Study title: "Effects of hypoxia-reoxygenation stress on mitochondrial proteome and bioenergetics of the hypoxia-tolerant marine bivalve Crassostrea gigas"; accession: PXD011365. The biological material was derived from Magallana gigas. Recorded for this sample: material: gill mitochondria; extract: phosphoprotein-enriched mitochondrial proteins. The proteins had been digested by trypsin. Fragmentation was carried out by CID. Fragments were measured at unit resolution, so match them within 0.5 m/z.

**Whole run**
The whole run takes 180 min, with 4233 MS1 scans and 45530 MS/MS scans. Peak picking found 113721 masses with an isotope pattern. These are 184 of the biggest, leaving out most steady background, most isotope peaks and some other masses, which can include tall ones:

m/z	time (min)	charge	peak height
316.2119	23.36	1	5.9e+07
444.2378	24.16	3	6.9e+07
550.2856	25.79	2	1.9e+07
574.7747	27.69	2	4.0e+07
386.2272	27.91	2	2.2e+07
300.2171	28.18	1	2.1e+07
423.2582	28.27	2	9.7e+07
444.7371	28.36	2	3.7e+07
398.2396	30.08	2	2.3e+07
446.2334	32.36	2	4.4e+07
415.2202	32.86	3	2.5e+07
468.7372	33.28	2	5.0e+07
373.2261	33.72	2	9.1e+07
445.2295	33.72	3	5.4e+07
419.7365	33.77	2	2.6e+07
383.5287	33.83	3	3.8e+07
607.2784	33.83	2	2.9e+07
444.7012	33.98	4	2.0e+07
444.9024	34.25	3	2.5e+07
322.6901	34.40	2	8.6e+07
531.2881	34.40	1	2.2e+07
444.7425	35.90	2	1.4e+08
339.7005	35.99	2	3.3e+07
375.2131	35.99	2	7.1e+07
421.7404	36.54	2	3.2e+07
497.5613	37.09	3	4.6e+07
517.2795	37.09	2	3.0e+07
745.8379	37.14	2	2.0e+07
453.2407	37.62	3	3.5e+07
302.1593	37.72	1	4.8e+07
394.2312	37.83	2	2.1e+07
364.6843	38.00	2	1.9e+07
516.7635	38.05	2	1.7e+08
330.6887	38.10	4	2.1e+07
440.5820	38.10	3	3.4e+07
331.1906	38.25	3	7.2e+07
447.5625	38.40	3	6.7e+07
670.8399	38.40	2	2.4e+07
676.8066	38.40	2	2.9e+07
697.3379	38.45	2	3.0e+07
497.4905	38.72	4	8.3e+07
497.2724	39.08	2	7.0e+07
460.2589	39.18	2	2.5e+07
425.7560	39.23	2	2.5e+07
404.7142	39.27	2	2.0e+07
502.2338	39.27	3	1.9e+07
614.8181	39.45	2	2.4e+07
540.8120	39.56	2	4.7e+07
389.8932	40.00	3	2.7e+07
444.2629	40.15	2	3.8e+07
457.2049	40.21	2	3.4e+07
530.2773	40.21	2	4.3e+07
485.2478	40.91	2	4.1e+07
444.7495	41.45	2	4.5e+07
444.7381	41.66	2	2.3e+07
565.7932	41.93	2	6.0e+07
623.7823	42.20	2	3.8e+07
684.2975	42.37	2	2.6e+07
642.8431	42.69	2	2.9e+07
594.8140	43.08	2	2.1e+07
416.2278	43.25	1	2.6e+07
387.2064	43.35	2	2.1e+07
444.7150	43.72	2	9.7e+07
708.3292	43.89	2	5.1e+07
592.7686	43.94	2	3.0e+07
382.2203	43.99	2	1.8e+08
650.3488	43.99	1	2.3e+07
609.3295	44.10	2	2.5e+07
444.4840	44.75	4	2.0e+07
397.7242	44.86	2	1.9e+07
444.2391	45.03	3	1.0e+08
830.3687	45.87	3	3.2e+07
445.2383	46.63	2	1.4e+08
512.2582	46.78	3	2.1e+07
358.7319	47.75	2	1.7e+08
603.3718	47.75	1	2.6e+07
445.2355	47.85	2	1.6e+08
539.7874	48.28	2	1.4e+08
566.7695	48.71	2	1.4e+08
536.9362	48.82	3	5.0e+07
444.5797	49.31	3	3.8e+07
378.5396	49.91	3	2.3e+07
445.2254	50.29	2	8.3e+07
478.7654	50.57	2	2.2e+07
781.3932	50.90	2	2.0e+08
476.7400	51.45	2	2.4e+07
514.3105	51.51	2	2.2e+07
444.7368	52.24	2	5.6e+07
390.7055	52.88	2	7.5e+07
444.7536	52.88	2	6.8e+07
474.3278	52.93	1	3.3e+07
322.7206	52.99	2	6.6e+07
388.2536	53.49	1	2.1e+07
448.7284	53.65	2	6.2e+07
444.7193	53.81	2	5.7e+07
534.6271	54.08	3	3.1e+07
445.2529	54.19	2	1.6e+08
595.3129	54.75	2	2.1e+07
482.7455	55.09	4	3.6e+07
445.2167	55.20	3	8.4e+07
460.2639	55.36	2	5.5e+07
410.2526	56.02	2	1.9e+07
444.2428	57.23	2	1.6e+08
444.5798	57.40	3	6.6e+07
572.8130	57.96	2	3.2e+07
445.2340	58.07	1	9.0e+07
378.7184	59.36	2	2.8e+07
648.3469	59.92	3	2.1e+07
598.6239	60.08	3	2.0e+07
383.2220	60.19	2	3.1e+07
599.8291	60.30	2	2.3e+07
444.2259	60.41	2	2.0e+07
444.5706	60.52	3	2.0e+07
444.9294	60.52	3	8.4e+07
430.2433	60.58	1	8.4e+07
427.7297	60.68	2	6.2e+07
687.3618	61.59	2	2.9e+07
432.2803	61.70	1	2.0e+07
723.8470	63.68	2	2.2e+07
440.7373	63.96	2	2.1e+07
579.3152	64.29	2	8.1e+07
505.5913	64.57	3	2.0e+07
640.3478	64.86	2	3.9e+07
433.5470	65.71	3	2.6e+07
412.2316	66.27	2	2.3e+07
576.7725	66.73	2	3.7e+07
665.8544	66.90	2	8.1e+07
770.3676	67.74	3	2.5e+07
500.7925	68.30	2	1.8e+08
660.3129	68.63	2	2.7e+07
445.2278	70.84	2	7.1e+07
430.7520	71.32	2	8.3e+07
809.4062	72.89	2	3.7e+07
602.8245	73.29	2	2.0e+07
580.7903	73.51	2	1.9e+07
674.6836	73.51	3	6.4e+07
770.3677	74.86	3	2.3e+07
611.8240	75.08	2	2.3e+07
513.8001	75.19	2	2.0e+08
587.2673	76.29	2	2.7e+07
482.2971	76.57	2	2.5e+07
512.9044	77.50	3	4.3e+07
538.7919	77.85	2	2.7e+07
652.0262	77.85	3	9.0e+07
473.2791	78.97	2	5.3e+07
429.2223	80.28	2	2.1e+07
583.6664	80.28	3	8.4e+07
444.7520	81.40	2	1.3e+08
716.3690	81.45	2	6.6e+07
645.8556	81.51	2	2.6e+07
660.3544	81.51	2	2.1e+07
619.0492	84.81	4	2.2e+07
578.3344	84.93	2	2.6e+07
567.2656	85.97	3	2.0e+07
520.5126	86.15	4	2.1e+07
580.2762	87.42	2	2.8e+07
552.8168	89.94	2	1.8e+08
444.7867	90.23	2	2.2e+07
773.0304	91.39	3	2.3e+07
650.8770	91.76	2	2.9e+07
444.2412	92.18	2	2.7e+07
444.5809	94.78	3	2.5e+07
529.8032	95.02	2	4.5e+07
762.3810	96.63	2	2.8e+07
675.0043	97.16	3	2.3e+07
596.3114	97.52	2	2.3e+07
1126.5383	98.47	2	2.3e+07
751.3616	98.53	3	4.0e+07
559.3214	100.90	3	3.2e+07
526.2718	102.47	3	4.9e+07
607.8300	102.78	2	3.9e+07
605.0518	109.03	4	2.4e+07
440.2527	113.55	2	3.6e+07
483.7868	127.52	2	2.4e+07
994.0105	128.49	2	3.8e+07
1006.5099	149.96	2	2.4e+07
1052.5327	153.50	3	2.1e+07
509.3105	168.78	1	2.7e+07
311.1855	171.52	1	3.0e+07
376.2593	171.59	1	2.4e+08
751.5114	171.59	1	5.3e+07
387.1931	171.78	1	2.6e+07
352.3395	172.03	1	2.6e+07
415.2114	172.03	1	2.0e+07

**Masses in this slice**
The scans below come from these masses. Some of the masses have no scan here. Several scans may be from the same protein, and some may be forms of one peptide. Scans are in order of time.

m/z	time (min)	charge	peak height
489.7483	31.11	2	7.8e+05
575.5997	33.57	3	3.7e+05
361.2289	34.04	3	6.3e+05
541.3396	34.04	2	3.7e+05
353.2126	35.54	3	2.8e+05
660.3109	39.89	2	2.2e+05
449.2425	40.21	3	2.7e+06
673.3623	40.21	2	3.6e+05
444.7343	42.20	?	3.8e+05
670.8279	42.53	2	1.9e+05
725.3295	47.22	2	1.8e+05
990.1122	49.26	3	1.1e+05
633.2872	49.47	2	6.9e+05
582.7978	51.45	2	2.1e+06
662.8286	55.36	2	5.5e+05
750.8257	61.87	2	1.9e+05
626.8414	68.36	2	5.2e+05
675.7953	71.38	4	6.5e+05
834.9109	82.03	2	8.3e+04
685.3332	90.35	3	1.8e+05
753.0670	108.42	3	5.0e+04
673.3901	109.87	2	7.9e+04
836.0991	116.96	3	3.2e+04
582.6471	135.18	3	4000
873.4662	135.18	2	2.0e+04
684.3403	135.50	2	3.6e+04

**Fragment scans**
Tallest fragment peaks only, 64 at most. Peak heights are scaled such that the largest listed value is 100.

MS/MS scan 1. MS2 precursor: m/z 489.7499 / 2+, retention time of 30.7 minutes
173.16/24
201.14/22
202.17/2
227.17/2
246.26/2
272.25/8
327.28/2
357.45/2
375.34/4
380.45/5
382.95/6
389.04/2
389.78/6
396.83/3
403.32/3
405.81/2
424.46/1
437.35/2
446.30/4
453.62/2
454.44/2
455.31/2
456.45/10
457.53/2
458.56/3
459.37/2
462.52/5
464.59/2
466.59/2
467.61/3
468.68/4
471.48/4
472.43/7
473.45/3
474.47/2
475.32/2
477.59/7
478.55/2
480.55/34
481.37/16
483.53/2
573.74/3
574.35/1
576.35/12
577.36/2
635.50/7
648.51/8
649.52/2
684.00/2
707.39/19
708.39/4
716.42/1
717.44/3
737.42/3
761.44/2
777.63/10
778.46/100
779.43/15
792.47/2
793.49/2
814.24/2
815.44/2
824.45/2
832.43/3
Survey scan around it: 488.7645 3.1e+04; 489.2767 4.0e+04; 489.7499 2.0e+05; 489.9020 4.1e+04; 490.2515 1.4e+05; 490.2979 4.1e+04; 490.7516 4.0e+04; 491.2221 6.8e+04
Match: SLAMNSEVK, near certain, 99%
Protein: 15-hydroxyprostaglandin dehydrogenase [NAD(+)] (CGI_10008555, K1QD88, Magallana gigas)
Annotation:
173.16 → a2
201.14 → b2
246.26 → y2
272.25 → b3
375.34 → y3
389.78 → y7^2
403.32 → b4
446.30 → y8^2
480.55 → prec-18^2
576.35 → y5
577.36 → y5 13C
707.39 → y6
708.39 → y6 13C
778.46 → y7
779.43 → y7 13C
815.44 → b8-17
832.43 → b8

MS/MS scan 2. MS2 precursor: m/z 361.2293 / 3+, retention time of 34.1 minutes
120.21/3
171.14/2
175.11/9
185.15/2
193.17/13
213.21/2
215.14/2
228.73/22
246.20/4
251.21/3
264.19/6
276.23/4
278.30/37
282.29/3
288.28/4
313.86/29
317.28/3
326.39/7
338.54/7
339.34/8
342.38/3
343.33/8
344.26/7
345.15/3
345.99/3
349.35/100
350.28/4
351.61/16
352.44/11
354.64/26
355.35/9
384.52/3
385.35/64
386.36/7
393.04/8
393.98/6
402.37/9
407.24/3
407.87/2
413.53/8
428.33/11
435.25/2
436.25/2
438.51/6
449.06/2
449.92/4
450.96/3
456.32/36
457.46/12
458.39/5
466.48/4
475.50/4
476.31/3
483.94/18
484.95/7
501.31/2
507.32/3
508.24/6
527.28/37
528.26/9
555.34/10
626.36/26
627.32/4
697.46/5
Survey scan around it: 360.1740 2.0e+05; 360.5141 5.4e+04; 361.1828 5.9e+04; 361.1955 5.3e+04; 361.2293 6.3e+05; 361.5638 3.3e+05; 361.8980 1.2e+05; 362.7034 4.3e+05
Match: KVEAVVAPIR, near certain, 99%
Protein: Protein kinase domain-containing protein (A0A8W8MD73, Magallana gigas)
Annotation:
175.11 → y1
193.17 → y3^2
228.73 → y4^2
264.19 → b5^2
278.30 → y5^2
288.28 → y2
313.86 → b6^2
349.35 → b7^2
355.35 → prec-18^3
385.35 → y3
386.36 → y3 13C
456.32 → y4
457.46 → y4 13C
527.28 → b5
528.26 → b5 13C
555.34 → y5
626.36 → b6
627.32 → b6 13C
697.46 → b7

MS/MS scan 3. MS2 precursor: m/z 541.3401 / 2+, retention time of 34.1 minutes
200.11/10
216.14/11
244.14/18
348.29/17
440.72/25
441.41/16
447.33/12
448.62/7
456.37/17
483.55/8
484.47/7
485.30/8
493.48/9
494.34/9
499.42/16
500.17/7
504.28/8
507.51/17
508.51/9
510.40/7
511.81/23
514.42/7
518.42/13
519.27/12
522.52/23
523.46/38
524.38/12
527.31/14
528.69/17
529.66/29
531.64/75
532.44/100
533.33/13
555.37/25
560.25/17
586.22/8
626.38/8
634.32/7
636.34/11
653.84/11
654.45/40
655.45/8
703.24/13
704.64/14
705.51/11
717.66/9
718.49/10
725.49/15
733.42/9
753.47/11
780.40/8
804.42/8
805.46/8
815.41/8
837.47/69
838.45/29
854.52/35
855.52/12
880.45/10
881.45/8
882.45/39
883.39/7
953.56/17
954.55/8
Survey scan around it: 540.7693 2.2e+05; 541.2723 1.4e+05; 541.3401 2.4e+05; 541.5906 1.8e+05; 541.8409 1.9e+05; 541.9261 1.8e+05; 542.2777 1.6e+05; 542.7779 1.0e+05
Same neutral mass as scan 2, in a different charge state and at about the same time. Shared peaks include that scan's b5, b6, y4 and y5.
Match: KVEAVVAPIR, near certain, 99%
Protein: Protein kinase domain-containing protein (A0A8W8MD73, Magallana gigas)
Annotation:
200.11 → a2
456.37 → y4
510.40 → b5-17
527.31 → b5
532.44 → prec-18^2
555.37 → y5
626.38 → b6
654.45 → y6
655.45 → y6 13C
725.49 → y7
837.47 → y8-17
838.45 → y8-17 13C
854.52 → y8
855.52 → y8 13C
953.56 → y9
954.55 → y9 13C

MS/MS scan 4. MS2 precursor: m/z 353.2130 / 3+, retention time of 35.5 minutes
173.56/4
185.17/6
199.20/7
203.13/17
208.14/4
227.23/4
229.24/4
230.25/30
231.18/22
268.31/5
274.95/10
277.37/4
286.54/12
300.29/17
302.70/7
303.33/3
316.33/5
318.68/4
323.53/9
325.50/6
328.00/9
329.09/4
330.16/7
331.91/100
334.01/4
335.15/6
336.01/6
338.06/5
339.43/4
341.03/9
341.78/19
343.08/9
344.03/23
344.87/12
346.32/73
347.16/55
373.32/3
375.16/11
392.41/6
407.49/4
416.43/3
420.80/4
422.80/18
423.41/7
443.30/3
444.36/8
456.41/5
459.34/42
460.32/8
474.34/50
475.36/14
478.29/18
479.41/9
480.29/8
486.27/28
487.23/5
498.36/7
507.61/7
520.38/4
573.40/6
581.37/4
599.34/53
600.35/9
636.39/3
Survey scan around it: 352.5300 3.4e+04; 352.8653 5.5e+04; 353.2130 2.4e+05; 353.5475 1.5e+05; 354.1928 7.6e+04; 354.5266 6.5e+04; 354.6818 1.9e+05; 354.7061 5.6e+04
Match: AITEALLAQK, likely, 65%; else KVEELLAQK, long shot, 30%
Another sequence also explains some of the peaks.
Protein: 15-hydroxyprostaglandin dehydrogenase [NAD(+)] (CGI_10008555, K1QD88, Magallana gigas), if the peptide is right
Annotation (top candidate):
185.17 → b2
230.25 → y4^2
274.95 → y2
300.29 → b6^2
346.32 → y3
459.34 → y4
460.32 → y4 13C
486.27 → b5
487.23 → b5 13C
599.34 → b6
600.35 → b6 13C

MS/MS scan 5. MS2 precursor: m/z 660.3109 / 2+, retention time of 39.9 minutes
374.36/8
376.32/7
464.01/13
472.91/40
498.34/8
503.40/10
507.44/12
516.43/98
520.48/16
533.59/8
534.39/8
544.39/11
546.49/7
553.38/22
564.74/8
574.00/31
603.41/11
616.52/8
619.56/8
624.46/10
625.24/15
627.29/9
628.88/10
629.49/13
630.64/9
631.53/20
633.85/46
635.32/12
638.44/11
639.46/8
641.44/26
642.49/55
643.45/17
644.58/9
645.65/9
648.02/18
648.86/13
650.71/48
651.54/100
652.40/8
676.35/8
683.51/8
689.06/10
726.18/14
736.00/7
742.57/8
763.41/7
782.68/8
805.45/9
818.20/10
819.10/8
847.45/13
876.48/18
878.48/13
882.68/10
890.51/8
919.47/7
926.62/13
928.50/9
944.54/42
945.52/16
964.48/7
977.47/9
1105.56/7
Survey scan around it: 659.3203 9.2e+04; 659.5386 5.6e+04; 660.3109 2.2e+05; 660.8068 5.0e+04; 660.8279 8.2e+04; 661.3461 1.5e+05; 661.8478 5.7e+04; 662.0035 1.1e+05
Match: [Acetyl]-MDSPSEKENLK, near certain, 99%
Protein: Tetratricopeptide repeat protein 1 (CGI_10009454, K1R2U3, Magallana gigas)
Annotation:
374.36 → y3
376.32 → b3
472.91 → y8^2
503.40 → y4
516.43 → y9^2
574.00 → y10^2
631.53 → y5
651.54 → prec-18^2
847.45 → y7
944.54 → y8
945.52 → y8 13C

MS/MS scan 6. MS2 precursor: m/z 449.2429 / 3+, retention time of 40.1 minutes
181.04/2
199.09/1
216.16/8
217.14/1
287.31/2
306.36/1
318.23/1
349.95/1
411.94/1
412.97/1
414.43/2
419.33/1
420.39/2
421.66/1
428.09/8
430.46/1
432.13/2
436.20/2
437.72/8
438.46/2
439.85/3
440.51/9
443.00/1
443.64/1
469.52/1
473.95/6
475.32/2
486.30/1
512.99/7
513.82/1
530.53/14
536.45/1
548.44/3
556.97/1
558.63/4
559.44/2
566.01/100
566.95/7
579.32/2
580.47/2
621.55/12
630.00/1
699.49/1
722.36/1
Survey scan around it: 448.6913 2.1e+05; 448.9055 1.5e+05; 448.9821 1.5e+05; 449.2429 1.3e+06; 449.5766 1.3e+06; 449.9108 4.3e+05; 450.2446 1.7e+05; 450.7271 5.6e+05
Match: SQAIATHDYIVK, very likely, 95%
Protein: Endoplasmic reticulum-Golgi intermediate compartment protein 1 (A0A8W8J218, Magallana gigas)
Annotation:
216.16 → b2
438.46 → y7^2
473.95 → y8^2
530.53 → y9^2
566.01 → y10^2

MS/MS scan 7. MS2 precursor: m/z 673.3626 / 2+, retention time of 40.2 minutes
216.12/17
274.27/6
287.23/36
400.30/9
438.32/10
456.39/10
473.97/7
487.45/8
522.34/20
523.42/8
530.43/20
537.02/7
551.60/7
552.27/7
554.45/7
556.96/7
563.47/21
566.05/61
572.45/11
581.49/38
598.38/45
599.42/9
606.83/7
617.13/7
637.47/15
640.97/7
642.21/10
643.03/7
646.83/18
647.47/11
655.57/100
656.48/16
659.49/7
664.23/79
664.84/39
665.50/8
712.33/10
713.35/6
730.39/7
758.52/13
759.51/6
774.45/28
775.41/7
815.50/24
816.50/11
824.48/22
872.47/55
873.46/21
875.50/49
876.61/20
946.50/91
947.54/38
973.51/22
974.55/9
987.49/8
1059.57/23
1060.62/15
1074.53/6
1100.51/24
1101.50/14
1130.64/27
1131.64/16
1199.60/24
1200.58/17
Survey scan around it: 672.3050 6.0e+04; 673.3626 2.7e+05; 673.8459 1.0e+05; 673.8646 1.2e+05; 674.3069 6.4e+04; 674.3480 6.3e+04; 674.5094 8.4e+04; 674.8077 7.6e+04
The same neutral mass as scan 6, at another charge and at about the same time. Recurring here: that scan's b2, y7^2, y8^2, y9^2 and y10^2.
Match: SQAIATHDYIVK, very likely, 90%
Protein: Endoplasmic reticulum-Golgi intermediate compartment protein 1 (A0A8W8J218, Magallana gigas)
Annotation:
216.12 → b2
287.23 → b3
400.30 → b4
438.32 → y7^2
473.97 → y8^2
522.34 → y4
523.42 → y4 13C
530.43 → y9^2
554.45 → b6-18
556.96 → y10-18^2
566.05 → y10^2
572.45 → b6
637.47 → y5
664.23 → prec-18^2
774.45 → y6
775.41 → y6 13C
824.48 → b8
875.50 → y7
876.61 → y7 13C
946.50 → y8
947.54 → y8 13C
987.49 → b9
1059.57 → y9
1060.62 → y9 13C
1100.51 → b10
1101.50 → b10 13C
1130.64 → y10
1131.64 → y10 13C
1199.60 → b11
1200.58 → b11 13C

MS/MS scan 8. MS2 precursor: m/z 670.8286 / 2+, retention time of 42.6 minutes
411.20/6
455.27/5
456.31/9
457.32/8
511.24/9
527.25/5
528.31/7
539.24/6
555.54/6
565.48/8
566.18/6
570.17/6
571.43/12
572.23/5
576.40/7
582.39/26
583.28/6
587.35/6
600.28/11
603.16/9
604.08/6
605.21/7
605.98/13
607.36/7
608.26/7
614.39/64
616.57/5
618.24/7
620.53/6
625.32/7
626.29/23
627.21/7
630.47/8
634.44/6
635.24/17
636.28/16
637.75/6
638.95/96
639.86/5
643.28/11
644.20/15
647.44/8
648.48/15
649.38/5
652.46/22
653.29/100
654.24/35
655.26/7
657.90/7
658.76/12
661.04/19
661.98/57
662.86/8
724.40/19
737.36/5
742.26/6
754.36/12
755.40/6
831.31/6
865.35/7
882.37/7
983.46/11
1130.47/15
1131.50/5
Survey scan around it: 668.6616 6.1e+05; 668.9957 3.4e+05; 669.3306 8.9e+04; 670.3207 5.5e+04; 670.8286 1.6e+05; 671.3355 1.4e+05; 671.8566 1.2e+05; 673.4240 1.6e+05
Match: LPFTQQSSM[Oxidation]ASK, near certain, 99%
Protein: a variant or close relative of Protein kinase domain-containing protein (A0A8W8MD73, Magallana gigas)
Annotation:
539.24 → y5
570.17 → b5-17
587.35 → b5
608.26 → y6-18
614.39 → y11^2
626.29 → y6
627.21 → y6 13C
661.98 → prec-18^2
737.36 → y7-17
754.36 → y7
755.40 → y7 13C
865.35 → y8-17
882.37 → y8
983.46 → y9
1130.47 → y10
1131.50 → y10 13C

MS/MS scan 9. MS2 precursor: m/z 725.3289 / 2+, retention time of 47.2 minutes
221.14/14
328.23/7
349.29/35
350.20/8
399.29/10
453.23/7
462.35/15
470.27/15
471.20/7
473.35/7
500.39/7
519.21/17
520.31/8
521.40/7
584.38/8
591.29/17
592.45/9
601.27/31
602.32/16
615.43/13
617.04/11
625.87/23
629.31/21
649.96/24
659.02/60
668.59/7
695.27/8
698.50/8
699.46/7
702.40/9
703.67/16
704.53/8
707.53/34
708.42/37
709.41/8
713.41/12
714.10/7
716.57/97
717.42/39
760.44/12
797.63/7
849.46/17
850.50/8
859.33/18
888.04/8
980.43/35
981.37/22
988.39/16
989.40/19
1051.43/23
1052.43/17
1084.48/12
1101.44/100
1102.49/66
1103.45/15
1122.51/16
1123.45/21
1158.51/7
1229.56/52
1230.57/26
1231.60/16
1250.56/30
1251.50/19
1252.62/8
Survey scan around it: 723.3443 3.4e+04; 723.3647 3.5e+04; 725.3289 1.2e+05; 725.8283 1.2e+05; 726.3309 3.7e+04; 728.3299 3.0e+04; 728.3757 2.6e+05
Match: AQQAAMEEELKSD, near certain, 99%
Protein: Uncharacterized protein (CGI_10000031, K1P8X5, Magallana gigas)
Annotation:
221.14 → y2
328.23 → b3
349.29 → y3
350.20 → y3 13C
399.29 → b4
453.23 → b5-17
462.35 → y4
470.27 → b5
584.38 → b6-17
591.29 → y5
601.27 → b6
615.43 → b11^2
625.87 → y11^2
659.02 → b12^2
702.40 → y6-18 or a7
716.57 → prec-18^2
849.46 → y7
850.50 → y7 13C
859.33 → b8
980.43 → y8
981.37 → y8 13C
988.39 → b9
1051.43 → y9
1052.43 → y9 13C
1084.48 → b10-17
1101.44 → b10
1102.49 → b10 13C
1122.51 → y10
1229.56 → b11
1230.57 → b11 13C
1250.56 → y11
1251.50 → y11 13C

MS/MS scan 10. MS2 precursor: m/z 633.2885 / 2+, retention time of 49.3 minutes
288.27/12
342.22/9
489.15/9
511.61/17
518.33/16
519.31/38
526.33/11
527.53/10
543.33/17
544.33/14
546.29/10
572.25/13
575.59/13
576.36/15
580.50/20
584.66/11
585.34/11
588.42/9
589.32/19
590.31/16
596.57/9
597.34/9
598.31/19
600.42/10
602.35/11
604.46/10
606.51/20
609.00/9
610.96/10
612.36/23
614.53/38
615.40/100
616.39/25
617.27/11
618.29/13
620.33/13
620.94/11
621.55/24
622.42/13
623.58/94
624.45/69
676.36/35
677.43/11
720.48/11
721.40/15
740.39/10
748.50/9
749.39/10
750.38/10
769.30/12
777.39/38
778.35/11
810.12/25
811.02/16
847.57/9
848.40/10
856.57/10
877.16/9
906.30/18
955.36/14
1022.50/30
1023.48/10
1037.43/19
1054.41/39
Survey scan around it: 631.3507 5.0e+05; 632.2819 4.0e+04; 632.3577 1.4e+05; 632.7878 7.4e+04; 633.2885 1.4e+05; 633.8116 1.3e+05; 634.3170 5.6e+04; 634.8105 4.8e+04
Match: EVMETSADDIR, near certain, 99%
Protein: Putative asparaginyl-tRNA synthetase, mitochondrial (CGI_10014704, K1QJZ0, Magallana gigas)
Annotation:
288.27 → y2
342.22 → b3-18
489.15 → b4
518.33 → y4
519.31 → y9^2
572.25 → b5-18 or y5-17
589.32 → y5
676.36 → y6
677.43 → y6 13C
777.39 → y7
778.35 → y7 13C
906.30 → y8
1037.43 → y9

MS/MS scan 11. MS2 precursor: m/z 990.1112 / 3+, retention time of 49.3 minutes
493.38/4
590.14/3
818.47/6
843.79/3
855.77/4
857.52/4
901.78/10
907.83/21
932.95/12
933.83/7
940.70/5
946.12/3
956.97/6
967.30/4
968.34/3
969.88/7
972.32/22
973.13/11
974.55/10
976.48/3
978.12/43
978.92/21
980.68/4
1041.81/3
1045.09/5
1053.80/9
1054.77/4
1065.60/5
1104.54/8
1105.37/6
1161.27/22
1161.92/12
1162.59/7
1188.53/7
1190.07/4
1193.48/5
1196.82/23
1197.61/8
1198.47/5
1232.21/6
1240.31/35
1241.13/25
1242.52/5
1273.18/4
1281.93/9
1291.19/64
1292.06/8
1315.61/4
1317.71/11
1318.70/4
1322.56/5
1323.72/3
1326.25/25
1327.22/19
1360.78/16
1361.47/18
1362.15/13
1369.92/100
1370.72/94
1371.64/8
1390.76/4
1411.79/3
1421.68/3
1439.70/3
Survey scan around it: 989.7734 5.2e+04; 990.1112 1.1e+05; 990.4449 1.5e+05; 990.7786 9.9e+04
Match: TQSATSAN[Deamidated]TLQTQSSAQNYPSEC[Carbamidomethyl]PMHK, toss-up, 60%; else TQSATSANTLQ[Deamidated]TQSSAQNYPSEC[Carbamidomethyl]PMHK, long shot, 10%; else TQSATSANTLQTQSSAQNYPSEC[Carbamidomethyl]PMHK selected as M+1, long shot, 5%; else something unlisted, long shot, 25%
Protein: Holocytochrome c-type synthase (CGI_10004088, K1PBV7, Magallana gigas), if the peptide is right
Annotation (top candidate):
493.38 → y8^2
818.47 → y14^2
932.95 → y16^2
976.48 → b10
1053.80 → y18^2
1104.54 → b11
1105.37 → b11 13C
1161.27 → y20^2
1196.82 → y21^2
1240.31 → y22^2
1291.19 → y23^2
1315.61 → b13-18
1317.71 → y24-18^2
1369.92 → y25^2
1390.76 → y11
1411.79 → b26^2

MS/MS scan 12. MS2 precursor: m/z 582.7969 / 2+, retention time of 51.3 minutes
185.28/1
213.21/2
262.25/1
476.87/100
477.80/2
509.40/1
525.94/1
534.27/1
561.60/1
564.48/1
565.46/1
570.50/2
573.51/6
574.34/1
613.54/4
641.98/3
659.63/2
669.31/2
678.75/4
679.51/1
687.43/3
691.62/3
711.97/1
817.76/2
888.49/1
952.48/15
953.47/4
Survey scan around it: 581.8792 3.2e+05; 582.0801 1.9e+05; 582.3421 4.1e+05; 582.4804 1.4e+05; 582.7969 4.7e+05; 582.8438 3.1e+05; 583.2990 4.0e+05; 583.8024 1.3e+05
Match: IVPSVYEDSR, near certain, 98%
Protein: Endoplasmic reticulum-Golgi intermediate compartment protein 1 (A0A8W8J218, Magallana gigas)
Annotation:
213.21 → b2
476.87 → y8^2
669.31 → y5
952.48 → y8
953.47 → y8 13C

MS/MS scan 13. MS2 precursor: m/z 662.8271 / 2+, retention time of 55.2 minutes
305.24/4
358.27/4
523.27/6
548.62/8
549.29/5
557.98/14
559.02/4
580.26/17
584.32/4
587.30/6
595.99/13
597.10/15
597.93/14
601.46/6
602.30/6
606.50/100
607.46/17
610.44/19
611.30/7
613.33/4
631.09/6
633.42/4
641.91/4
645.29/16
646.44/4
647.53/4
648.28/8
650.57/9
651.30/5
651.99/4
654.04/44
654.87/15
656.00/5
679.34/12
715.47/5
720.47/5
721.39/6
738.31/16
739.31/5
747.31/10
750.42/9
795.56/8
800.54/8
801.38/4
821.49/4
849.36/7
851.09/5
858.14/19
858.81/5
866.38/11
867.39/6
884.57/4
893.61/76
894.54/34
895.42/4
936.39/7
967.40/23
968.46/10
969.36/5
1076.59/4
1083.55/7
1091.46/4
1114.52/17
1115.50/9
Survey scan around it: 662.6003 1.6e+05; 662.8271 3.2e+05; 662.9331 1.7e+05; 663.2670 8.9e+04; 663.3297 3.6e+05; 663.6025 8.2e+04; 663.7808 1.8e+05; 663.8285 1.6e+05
Against scan 8, this peptide measures about 16.00 Da lighter. The peaks in common include that scan's b5. Shifted by that mass: scan 8's y5 to 523.27, y6 to 610.44, y7 to 738.31, y8 to 866.38, y9 to 967.40.
Match: LPFTQQSSMASK, very likely, 90%
Protein: a variant or close relative of Protein kinase domain-containing protein (A0A8W8MD73, Magallana gigas)
Annotation:
305.24 → y3
358.27 → b3
523.27 → y5
557.98 → y10^2
587.30 → b5
606.50 → y11^2
610.44 → y6
611.30 → y6 13C
654.04 → prec-18^2
715.47 → b6
721.39 → y7-17
738.31 → y7
739.31 → y7 13C
849.36 → y8-17
866.38 → y8
867.39 → y8 13C
967.40 → y9
968.46 → y9 13C
1091.46 → b10
1114.52 → y10
1115.50 → y10 13C

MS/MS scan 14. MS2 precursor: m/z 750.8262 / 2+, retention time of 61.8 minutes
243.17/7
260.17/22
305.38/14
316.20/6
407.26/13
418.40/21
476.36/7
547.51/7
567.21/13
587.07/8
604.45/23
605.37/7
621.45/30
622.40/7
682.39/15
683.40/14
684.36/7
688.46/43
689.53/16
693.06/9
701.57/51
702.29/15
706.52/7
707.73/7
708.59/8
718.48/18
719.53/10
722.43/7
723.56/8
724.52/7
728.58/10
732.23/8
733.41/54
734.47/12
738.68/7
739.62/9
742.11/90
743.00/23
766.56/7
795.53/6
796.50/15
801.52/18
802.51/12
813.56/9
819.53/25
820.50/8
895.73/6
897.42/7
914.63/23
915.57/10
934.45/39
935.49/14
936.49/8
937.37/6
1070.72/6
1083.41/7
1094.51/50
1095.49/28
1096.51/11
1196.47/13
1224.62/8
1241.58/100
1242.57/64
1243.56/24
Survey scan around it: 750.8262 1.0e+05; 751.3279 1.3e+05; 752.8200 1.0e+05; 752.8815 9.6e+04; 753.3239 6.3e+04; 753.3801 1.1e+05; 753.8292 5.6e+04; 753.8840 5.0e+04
Match: VC[Carbamidomethyl]FC[Carbamidomethyl]DTNGELGTK, near certain, 99%
Protein: 15-hydroxyprostaglandin dehydrogenase [NAD(+)] (CGI_10008555, K1QD88, Magallana gigas)
Annotation:
243.17 → b2-17
260.17 → b2
305.38 → y3
407.26 → b3
418.40 → y4
547.51 → y5
567.21 → b4
604.45 → y6
605.37 → y6 13C
621.45 → y11^2
682.39 → b5
701.57 → y12^2
718.48 → y7
719.53 → y7 13C
742.11 → prec-18^2
801.52 → y8-18
819.53 → y8
820.50 → y8 13C
897.42 → b7
934.45 → y9
935.49 → y9 13C
1083.41 → b9
1094.51 → y10
1095.49 → y10 13C
1196.47 → b10
1224.62 → y11-17
1241.58 → y11
1242.57 → y11 13C

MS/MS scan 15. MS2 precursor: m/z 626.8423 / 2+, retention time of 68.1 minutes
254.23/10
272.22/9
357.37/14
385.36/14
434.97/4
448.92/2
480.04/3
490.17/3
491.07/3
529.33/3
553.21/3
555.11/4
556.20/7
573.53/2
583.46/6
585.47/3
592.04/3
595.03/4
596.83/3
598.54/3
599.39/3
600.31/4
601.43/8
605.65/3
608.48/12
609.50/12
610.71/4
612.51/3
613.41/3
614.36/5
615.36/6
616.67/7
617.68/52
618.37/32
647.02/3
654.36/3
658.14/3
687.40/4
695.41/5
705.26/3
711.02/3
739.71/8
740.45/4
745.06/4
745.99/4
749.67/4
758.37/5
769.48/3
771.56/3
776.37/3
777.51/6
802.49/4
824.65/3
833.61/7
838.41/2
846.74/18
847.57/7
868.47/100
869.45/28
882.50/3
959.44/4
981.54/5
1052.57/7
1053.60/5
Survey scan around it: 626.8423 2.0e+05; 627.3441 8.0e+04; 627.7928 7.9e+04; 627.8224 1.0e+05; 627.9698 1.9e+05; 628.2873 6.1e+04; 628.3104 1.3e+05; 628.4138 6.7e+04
Match: LSALPSYVTSSK, very likely, 90%
Protein: Protein kinase domain-containing protein (A0A8W8MD73, Magallana gigas)
Annotation:
254.23 → b3-18
272.22 → b3
357.37 → a4
385.36 → b4
617.68 → prec-18^2
868.47 → y8
869.45 → y8 13C
981.54 → y9
1052.57 → y10
1053.60 → y10 13C

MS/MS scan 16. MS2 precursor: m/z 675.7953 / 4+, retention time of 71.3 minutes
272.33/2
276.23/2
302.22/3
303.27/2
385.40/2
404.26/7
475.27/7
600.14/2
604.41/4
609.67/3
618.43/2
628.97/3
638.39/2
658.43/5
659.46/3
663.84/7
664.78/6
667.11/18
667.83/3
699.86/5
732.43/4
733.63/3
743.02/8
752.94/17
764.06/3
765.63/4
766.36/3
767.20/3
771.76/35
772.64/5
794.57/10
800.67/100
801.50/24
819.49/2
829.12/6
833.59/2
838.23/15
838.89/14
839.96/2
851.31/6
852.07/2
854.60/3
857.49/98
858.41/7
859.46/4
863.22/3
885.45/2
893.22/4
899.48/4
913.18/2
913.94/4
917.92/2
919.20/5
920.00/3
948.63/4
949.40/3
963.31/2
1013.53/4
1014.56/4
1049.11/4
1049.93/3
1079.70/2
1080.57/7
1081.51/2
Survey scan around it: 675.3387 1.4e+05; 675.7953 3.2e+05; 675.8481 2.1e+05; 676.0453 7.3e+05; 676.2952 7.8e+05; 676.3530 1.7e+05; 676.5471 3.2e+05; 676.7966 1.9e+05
Match: MGISGPEGHEMC[Carbamidomethyl]RPEEVEAEATQR, very likely, 90%
Protein: dihydropyrimidinase (A0A8W8MU82, Magallana gigas)
Annotation:
302.22 → b3
404.26 → y3
475.27 → y4
604.41 → y5
743.02 → b20^3
771.76 → y20^3
800.67 → y21^3
838.23 → y22^3
857.49 → y23^3
885.45 → y8-18
899.48 → b16^2
917.92 → y15^2
1013.53 → b18^2
1049.11 → b19^2
1079.70 → y18^2

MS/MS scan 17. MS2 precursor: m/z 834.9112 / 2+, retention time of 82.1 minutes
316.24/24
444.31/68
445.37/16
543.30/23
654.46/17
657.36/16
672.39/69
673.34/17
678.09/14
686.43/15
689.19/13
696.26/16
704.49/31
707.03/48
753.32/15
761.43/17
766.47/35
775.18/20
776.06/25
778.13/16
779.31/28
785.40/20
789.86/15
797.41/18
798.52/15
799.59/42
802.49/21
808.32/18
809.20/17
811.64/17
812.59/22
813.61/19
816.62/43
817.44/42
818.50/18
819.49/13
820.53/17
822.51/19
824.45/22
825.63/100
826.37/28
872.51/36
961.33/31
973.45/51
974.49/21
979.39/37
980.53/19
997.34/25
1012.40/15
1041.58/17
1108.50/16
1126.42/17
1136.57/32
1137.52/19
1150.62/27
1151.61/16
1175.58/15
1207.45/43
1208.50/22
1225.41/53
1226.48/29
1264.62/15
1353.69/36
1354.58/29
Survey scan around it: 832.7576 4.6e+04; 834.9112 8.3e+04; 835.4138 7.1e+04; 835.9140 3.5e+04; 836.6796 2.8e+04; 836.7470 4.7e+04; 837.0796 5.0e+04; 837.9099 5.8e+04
Match: MDGTQYTSIEVKPVT, near certain, 99%
Protein: 15-hydroxyprostaglandin dehydrogenase [NAD(+)] (CGI_10008555, K1QD88, Magallana gigas)
Annotation:
316.24 → y3
444.31 → y4
445.37 → y4 13C
543.30 → y5
654.46 → y6-18
672.39 → y6
673.34 → y6 13C
696.26 → b6
779.31 → b7-18
785.40 → y7
797.41 → b7
825.63 → prec-18^2
872.51 → y8
973.45 → y9
974.49 → y9 13C
979.39 → b9-18
980.53 → b9-18 13C
997.34 → b9
1108.50 → b10-18
1126.42 → b10
1136.57 → y10
1137.52 → y10 13C
1207.45 → b11-18
1225.41 → b11
1226.48 → b11 13C
1264.62 → y11
1353.69 → b12
1354.58 → b12 13C

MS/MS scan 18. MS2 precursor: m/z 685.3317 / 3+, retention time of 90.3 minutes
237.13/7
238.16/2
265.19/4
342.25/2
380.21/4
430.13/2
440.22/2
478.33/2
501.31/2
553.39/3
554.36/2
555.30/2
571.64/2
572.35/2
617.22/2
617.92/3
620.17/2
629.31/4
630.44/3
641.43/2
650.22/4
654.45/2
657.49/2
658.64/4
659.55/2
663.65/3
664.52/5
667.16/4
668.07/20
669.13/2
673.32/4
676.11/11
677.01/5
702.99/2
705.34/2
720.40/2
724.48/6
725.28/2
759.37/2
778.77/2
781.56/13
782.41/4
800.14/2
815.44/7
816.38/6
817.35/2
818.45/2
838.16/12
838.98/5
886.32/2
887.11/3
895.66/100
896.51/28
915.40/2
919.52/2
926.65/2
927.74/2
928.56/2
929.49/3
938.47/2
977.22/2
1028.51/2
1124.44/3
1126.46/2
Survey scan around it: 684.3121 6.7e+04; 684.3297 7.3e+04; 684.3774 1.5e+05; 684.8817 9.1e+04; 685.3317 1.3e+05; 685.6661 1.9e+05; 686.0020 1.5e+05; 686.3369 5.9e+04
Match: TYDLNITYDKYYQTPR, near certain, 99%
Protein: Ubiquitin-like-conjugating enzyme ATG3 (CGI_10024759, K1R934, Magallana gigas)
Annotation:
237.13 → a2
265.19 → b2
380.21 → b3
664.52 → y5
668.07 → y10^2
724.48 → y11^2
781.56 → y12^2
838.16 → y13^2
895.66 → y14^2

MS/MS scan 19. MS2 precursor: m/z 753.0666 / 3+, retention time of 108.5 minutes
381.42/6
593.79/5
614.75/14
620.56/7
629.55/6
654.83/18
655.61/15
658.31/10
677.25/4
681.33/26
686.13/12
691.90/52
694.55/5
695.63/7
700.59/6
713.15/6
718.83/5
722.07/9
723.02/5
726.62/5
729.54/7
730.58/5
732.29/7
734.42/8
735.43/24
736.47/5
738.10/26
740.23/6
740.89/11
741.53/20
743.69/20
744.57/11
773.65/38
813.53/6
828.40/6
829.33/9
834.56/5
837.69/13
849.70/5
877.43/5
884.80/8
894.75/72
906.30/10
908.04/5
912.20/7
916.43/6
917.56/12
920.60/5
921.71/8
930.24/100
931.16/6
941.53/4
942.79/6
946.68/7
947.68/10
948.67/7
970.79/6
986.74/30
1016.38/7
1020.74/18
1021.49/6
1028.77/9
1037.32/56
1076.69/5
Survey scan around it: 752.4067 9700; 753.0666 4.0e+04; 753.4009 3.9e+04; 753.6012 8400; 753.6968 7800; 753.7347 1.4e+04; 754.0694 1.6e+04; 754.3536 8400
Match: AITIANQANC[Propionamide]PLYIVHVMSK, likely, 70%; else something unlisted, long shot, 30%
Protein: dihydropyrimidinase (A0A8W8MU82, Magallana gigas), if the peptide is right
Annotation:
658.31 → y17^3
681.33 → y11^2
691.90 → y18^3
738.10 → y12^2
773.65 → y13^2
813.53 → y7
837.69 → y14^2
894.75 → y15^2
930.24 → y16^2
986.74 → y17^2
1037.32 → y18^2

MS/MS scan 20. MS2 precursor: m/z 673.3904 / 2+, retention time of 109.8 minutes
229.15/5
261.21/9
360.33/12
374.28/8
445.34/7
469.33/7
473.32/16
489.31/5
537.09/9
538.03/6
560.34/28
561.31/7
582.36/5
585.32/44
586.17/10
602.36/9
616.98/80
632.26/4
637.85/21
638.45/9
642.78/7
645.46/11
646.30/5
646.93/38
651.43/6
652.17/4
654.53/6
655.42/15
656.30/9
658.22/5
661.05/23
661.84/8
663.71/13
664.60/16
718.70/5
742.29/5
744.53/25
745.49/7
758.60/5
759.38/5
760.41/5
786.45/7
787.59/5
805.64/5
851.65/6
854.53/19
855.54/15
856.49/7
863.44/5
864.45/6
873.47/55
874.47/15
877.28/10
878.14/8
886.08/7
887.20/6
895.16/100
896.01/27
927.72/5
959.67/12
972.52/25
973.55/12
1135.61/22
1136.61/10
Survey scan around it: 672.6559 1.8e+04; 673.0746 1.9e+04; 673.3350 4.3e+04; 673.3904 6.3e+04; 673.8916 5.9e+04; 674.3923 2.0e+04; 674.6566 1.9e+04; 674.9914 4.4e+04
Match: LPYVEALSIVNK, near certain, 99%
Protein: a variant or close relative of Putative asparaginyl-tRNA synthetase, mitochondrial (CGI_10014704, K1QJZ0, Magallana gigas)
Annotation:
261.21 → y2
360.33 → y3
374.28 → b3
445.34 → a4
473.32 → y4 or b4
560.34 → y5
561.31 → y5 13C
602.36 → b5
616.98 → y11^2
655.42 → y6-18 or b6-18
664.60 → prec-18^2
744.53 → y7
745.49 → y7 13C
786.45 → b7
873.47 → y8
874.47 → y8 13C
972.52 → y9
973.55 → y9 13C
1135.61 → y10
1136.61 → y10 13C

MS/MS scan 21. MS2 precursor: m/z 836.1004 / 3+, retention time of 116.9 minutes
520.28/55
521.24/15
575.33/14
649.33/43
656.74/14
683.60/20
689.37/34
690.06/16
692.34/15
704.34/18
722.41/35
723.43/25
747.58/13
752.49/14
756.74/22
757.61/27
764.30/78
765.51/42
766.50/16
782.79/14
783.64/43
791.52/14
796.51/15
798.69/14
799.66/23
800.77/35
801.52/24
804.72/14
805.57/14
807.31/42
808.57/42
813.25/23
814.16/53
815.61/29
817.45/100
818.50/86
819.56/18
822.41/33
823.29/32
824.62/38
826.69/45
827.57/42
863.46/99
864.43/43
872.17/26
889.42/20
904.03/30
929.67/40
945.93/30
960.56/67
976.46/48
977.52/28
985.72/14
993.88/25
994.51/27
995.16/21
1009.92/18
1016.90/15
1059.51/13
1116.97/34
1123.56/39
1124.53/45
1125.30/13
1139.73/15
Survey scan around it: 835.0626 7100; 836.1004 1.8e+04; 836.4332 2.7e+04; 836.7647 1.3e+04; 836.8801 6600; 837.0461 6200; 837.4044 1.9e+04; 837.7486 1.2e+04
Match: IDLDKPTVNTNTAFIVDEPFTR, very likely, 90%
Protein: Protein kinase domain-containing protein (A0A8W8MD73, Magallana gigas)
Annotation:
520.28 → y4
521.24 → y4 13C
649.33 → y5
656.74 → b12^2
692.34 → b13^2
764.30 → y6
822.41 → b15^2
863.46 → y7
864.43 → y7 13C
872.17 → b16^2
929.67 → b17^2
976.46 → y8
977.52 → y8 13C
1123.56 → y9
1139.73 → y20^2

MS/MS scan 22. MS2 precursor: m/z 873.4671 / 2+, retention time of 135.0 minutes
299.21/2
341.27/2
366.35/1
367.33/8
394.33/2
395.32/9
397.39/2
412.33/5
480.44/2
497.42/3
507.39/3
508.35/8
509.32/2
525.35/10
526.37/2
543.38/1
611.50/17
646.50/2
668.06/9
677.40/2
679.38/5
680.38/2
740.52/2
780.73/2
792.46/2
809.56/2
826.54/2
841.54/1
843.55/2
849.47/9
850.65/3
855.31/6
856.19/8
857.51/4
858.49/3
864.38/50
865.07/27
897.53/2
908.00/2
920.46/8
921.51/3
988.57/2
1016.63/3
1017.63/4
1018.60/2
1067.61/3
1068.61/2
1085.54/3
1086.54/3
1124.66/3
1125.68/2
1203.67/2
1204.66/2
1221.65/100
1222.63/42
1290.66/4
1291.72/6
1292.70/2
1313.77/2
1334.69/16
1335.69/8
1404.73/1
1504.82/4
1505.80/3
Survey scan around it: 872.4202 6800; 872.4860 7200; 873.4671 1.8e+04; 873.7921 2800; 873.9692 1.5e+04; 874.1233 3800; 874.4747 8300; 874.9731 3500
Match: QLGILPGFAGLGQDMTK, near certain, 99%
Protein: Bcl-2-like protein 1 (CGI_10006540, K1QHH5, Magallana gigas)
Annotation:
299.21 → b3
394.33 → b4-18
395.32 → b4-17
412.33 → b4
497.42 → a5
507.39 → b5-18
508.35 → b5-17
509.32 → b5-17 13C
525.35 → b5
526.37 → b5 13C
611.50 → y12^2
668.06 → y13^2
792.46 → y7
826.54 → b8
849.47 → y8
850.65 → y8 13C
864.38 → prec-18^2
897.53 → b9
920.46 → y9
921.51 → y9 13C
1221.65 → y12
1222.63 → y12 13C
1334.69 → y13
1335.69 → y13 13C
1504.82 → y15
1505.80 → y15 13C

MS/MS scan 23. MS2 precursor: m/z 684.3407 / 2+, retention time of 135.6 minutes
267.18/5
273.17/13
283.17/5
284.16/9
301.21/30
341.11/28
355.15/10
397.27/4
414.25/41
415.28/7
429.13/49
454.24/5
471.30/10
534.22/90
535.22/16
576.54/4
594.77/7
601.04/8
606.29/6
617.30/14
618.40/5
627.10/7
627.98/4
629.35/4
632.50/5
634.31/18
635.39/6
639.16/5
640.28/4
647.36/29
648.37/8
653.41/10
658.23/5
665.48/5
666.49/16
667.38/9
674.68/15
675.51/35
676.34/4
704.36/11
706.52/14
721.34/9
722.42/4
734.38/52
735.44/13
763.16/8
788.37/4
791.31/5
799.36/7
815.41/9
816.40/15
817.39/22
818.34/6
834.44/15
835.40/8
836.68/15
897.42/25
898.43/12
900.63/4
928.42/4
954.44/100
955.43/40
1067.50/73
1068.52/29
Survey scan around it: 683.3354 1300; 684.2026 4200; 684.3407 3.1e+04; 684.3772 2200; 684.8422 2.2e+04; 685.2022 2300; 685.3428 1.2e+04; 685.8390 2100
Match: NWLGYSLPFDR, near certain, 99%
Protein: Holocytochrome c-type synthase (CGI_10004088, K1PBV7, Magallana gigas)
Annotation:
273.17 → a2 or y2-17
283.17 → b2-18
284.16 → b2-17
301.21 → b2
397.27 → b3-17
414.25 → b3
415.28 → b3 13C
454.24 → b4-17
471.30 → b4
534.22 → y4
535.22 → y4 13C
606.29 → a5
617.30 → b5-17
618.40 → b5-17 13C
629.35 → y5-18
634.31 → b5
635.39 → b5 13C
647.36 → y5
648.37 → y5 13C
675.51 → prec-18^2
704.36 → b6-17
721.34 → b6
722.42 → b6 13C
734.38 → y6
735.44 → y6 13C
816.40 → b7-18
817.39 → b7-17
818.34 → b7-17 13C
834.44 → b7
835.40 → b7 13C
897.42 → y7
898.43 → y7 13C
954.44 → y8
955.43 → y8 13C
1067.50 → y9
1068.52 → y9 13C

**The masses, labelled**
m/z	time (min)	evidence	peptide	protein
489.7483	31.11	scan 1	SLAMNSEVK	15-hydroxyprostaglandin dehydrogenase [NAD(+)] (K1QD88)
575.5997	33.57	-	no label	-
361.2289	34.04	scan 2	KVEAVVAPIR	Protein kinase domain-containing protein (A0A8W8MD73)
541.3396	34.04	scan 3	KVEAVVAPIR	Protein kinase domain-containing protein (A0A8W8MD73)
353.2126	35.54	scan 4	AITEALLAQK (uncertain)	15-hydroxyprostaglandin dehydrogenase [NAD(+)] (K1QD88), if the peptide is right
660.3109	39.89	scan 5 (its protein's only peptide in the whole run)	[Acetyl]-MDSPSEKENLK	Tetratricopeptide repeat protein 1 (K1R2U3) (rests on one peptide)
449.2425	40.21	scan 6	SQAIATHDYIVK	Endoplasmic reticulum-Golgi intermediate compartment protein 1 (A0A8W8J218)
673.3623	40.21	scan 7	SQAIATHDYIVK	Endoplasmic reticulum-Golgi intermediate compartment protein 1 (A0A8W8J218)
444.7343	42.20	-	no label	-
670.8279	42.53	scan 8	LPFTQQSSM[Oxidation]ASK	a variant or close relative of Protein kinase domain-containing protein (A0A8W8MD73)
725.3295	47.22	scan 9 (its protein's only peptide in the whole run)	AQQAAMEEELKSD	Uncharacterized protein (K1P8X5) (rests on one peptide)
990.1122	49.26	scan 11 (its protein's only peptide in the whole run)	TQSATSAN[Deamidated]TLQTQSSAQNYPSEC[Carbamidomethyl]PMHK (uncertain)	Holocytochrome c-type synthase (K1PBV7), if the peptide is right (rests on one peptide)
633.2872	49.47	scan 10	EVMETSADDIR	Putative asparaginyl-tRNA synthetase, mitochondrial (K1QJZ0)
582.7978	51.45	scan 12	IVPSVYEDSR	Endoplasmic reticulum-Golgi intermediate compartment protein 1 (A0A8W8J218)
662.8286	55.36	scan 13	LPFTQQSSMASK	a variant or close relative of Protein kinase domain-containing protein (A0A8W8MD73)
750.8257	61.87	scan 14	VC[Carbamidomethyl]FC[Carbamidomethyl]DTNGELGTK	15-hydroxyprostaglandin dehydrogenase [NAD(+)] (K1QD88)
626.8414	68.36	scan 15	LSALPSYVTSSK	Protein kinase domain-containing protein (A0A8W8MD73)
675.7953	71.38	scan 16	MGISGPEGHEMC[Carbamidomethyl]RPEEVEAEATQR	dihydropyrimidinase (A0A8W8MU82)
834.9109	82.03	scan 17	MDGTQYTSIEVKPVT	15-hydroxyprostaglandin dehydrogenase [NAD(+)] (K1QD88)
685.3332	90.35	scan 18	TYDLNITYDKYYQTPR	Ubiquitin-like-conjugating enzyme ATG3 (K1R934)
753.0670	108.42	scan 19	AITIANQANC[Propionamide]PLYIVHVMSK (uncertain)	dihydropyrimidinase (A0A8W8MU82), if the peptide is right
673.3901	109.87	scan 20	LPYVEALSIVNK	a variant or close relative of Putative asparaginyl-tRNA synthetase, mitochondrial (K1QJZ0)
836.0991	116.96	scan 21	IDLDKPTVNTNTAFIVDEPFTR	Protein kinase domain-containing protein (A0A8W8MD73)
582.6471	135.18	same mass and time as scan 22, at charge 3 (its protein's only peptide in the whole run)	QLGILPGFAGLGQDMTK	Bcl-2-like protein 1 (K1QHH5) (rests on one peptide)
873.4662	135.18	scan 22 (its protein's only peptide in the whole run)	QLGILPGFAGLGQDMTK	Bcl-2-like protein 1 (K1QHH5) (rests on one peptide)
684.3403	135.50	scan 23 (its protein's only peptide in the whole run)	NWLGYSLPFDR	Holocytochrome c-type synthase (K1PBV7) (rests on one peptide)

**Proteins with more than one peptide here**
- Scans 1, 14 and 17: 3 peptides of 15-hydroxyprostaglandin dehydrogenase [NAD(+)] (CGI_10008555, K1QD88, Magallana gigas). These scans cover residues 32-44, 166-174 and 245-259 of its 259 residues. Scan 4 may belong here too.
- Scans 2, 3, 8, 13, 15 and 21: 4 peptides of Protein kinase domain-containing protein (A0A8W8MD73, Magallana gigas) or of its close relatives.
- Scans 6, 7 and 12: 2 peptides of Endoplasmic reticulum-Golgi intermediate compartment protein 1 (A0A8W8J218, Magallana gigas). These scans cover residues 179-200 of its 290 residues.
- Scans 10 and 20: 2 peptides of Putative asparaginyl-tRNA synthetase, mitochondrial (CGI_10014704, K1QJZ0, Magallana gigas) or of its close relatives.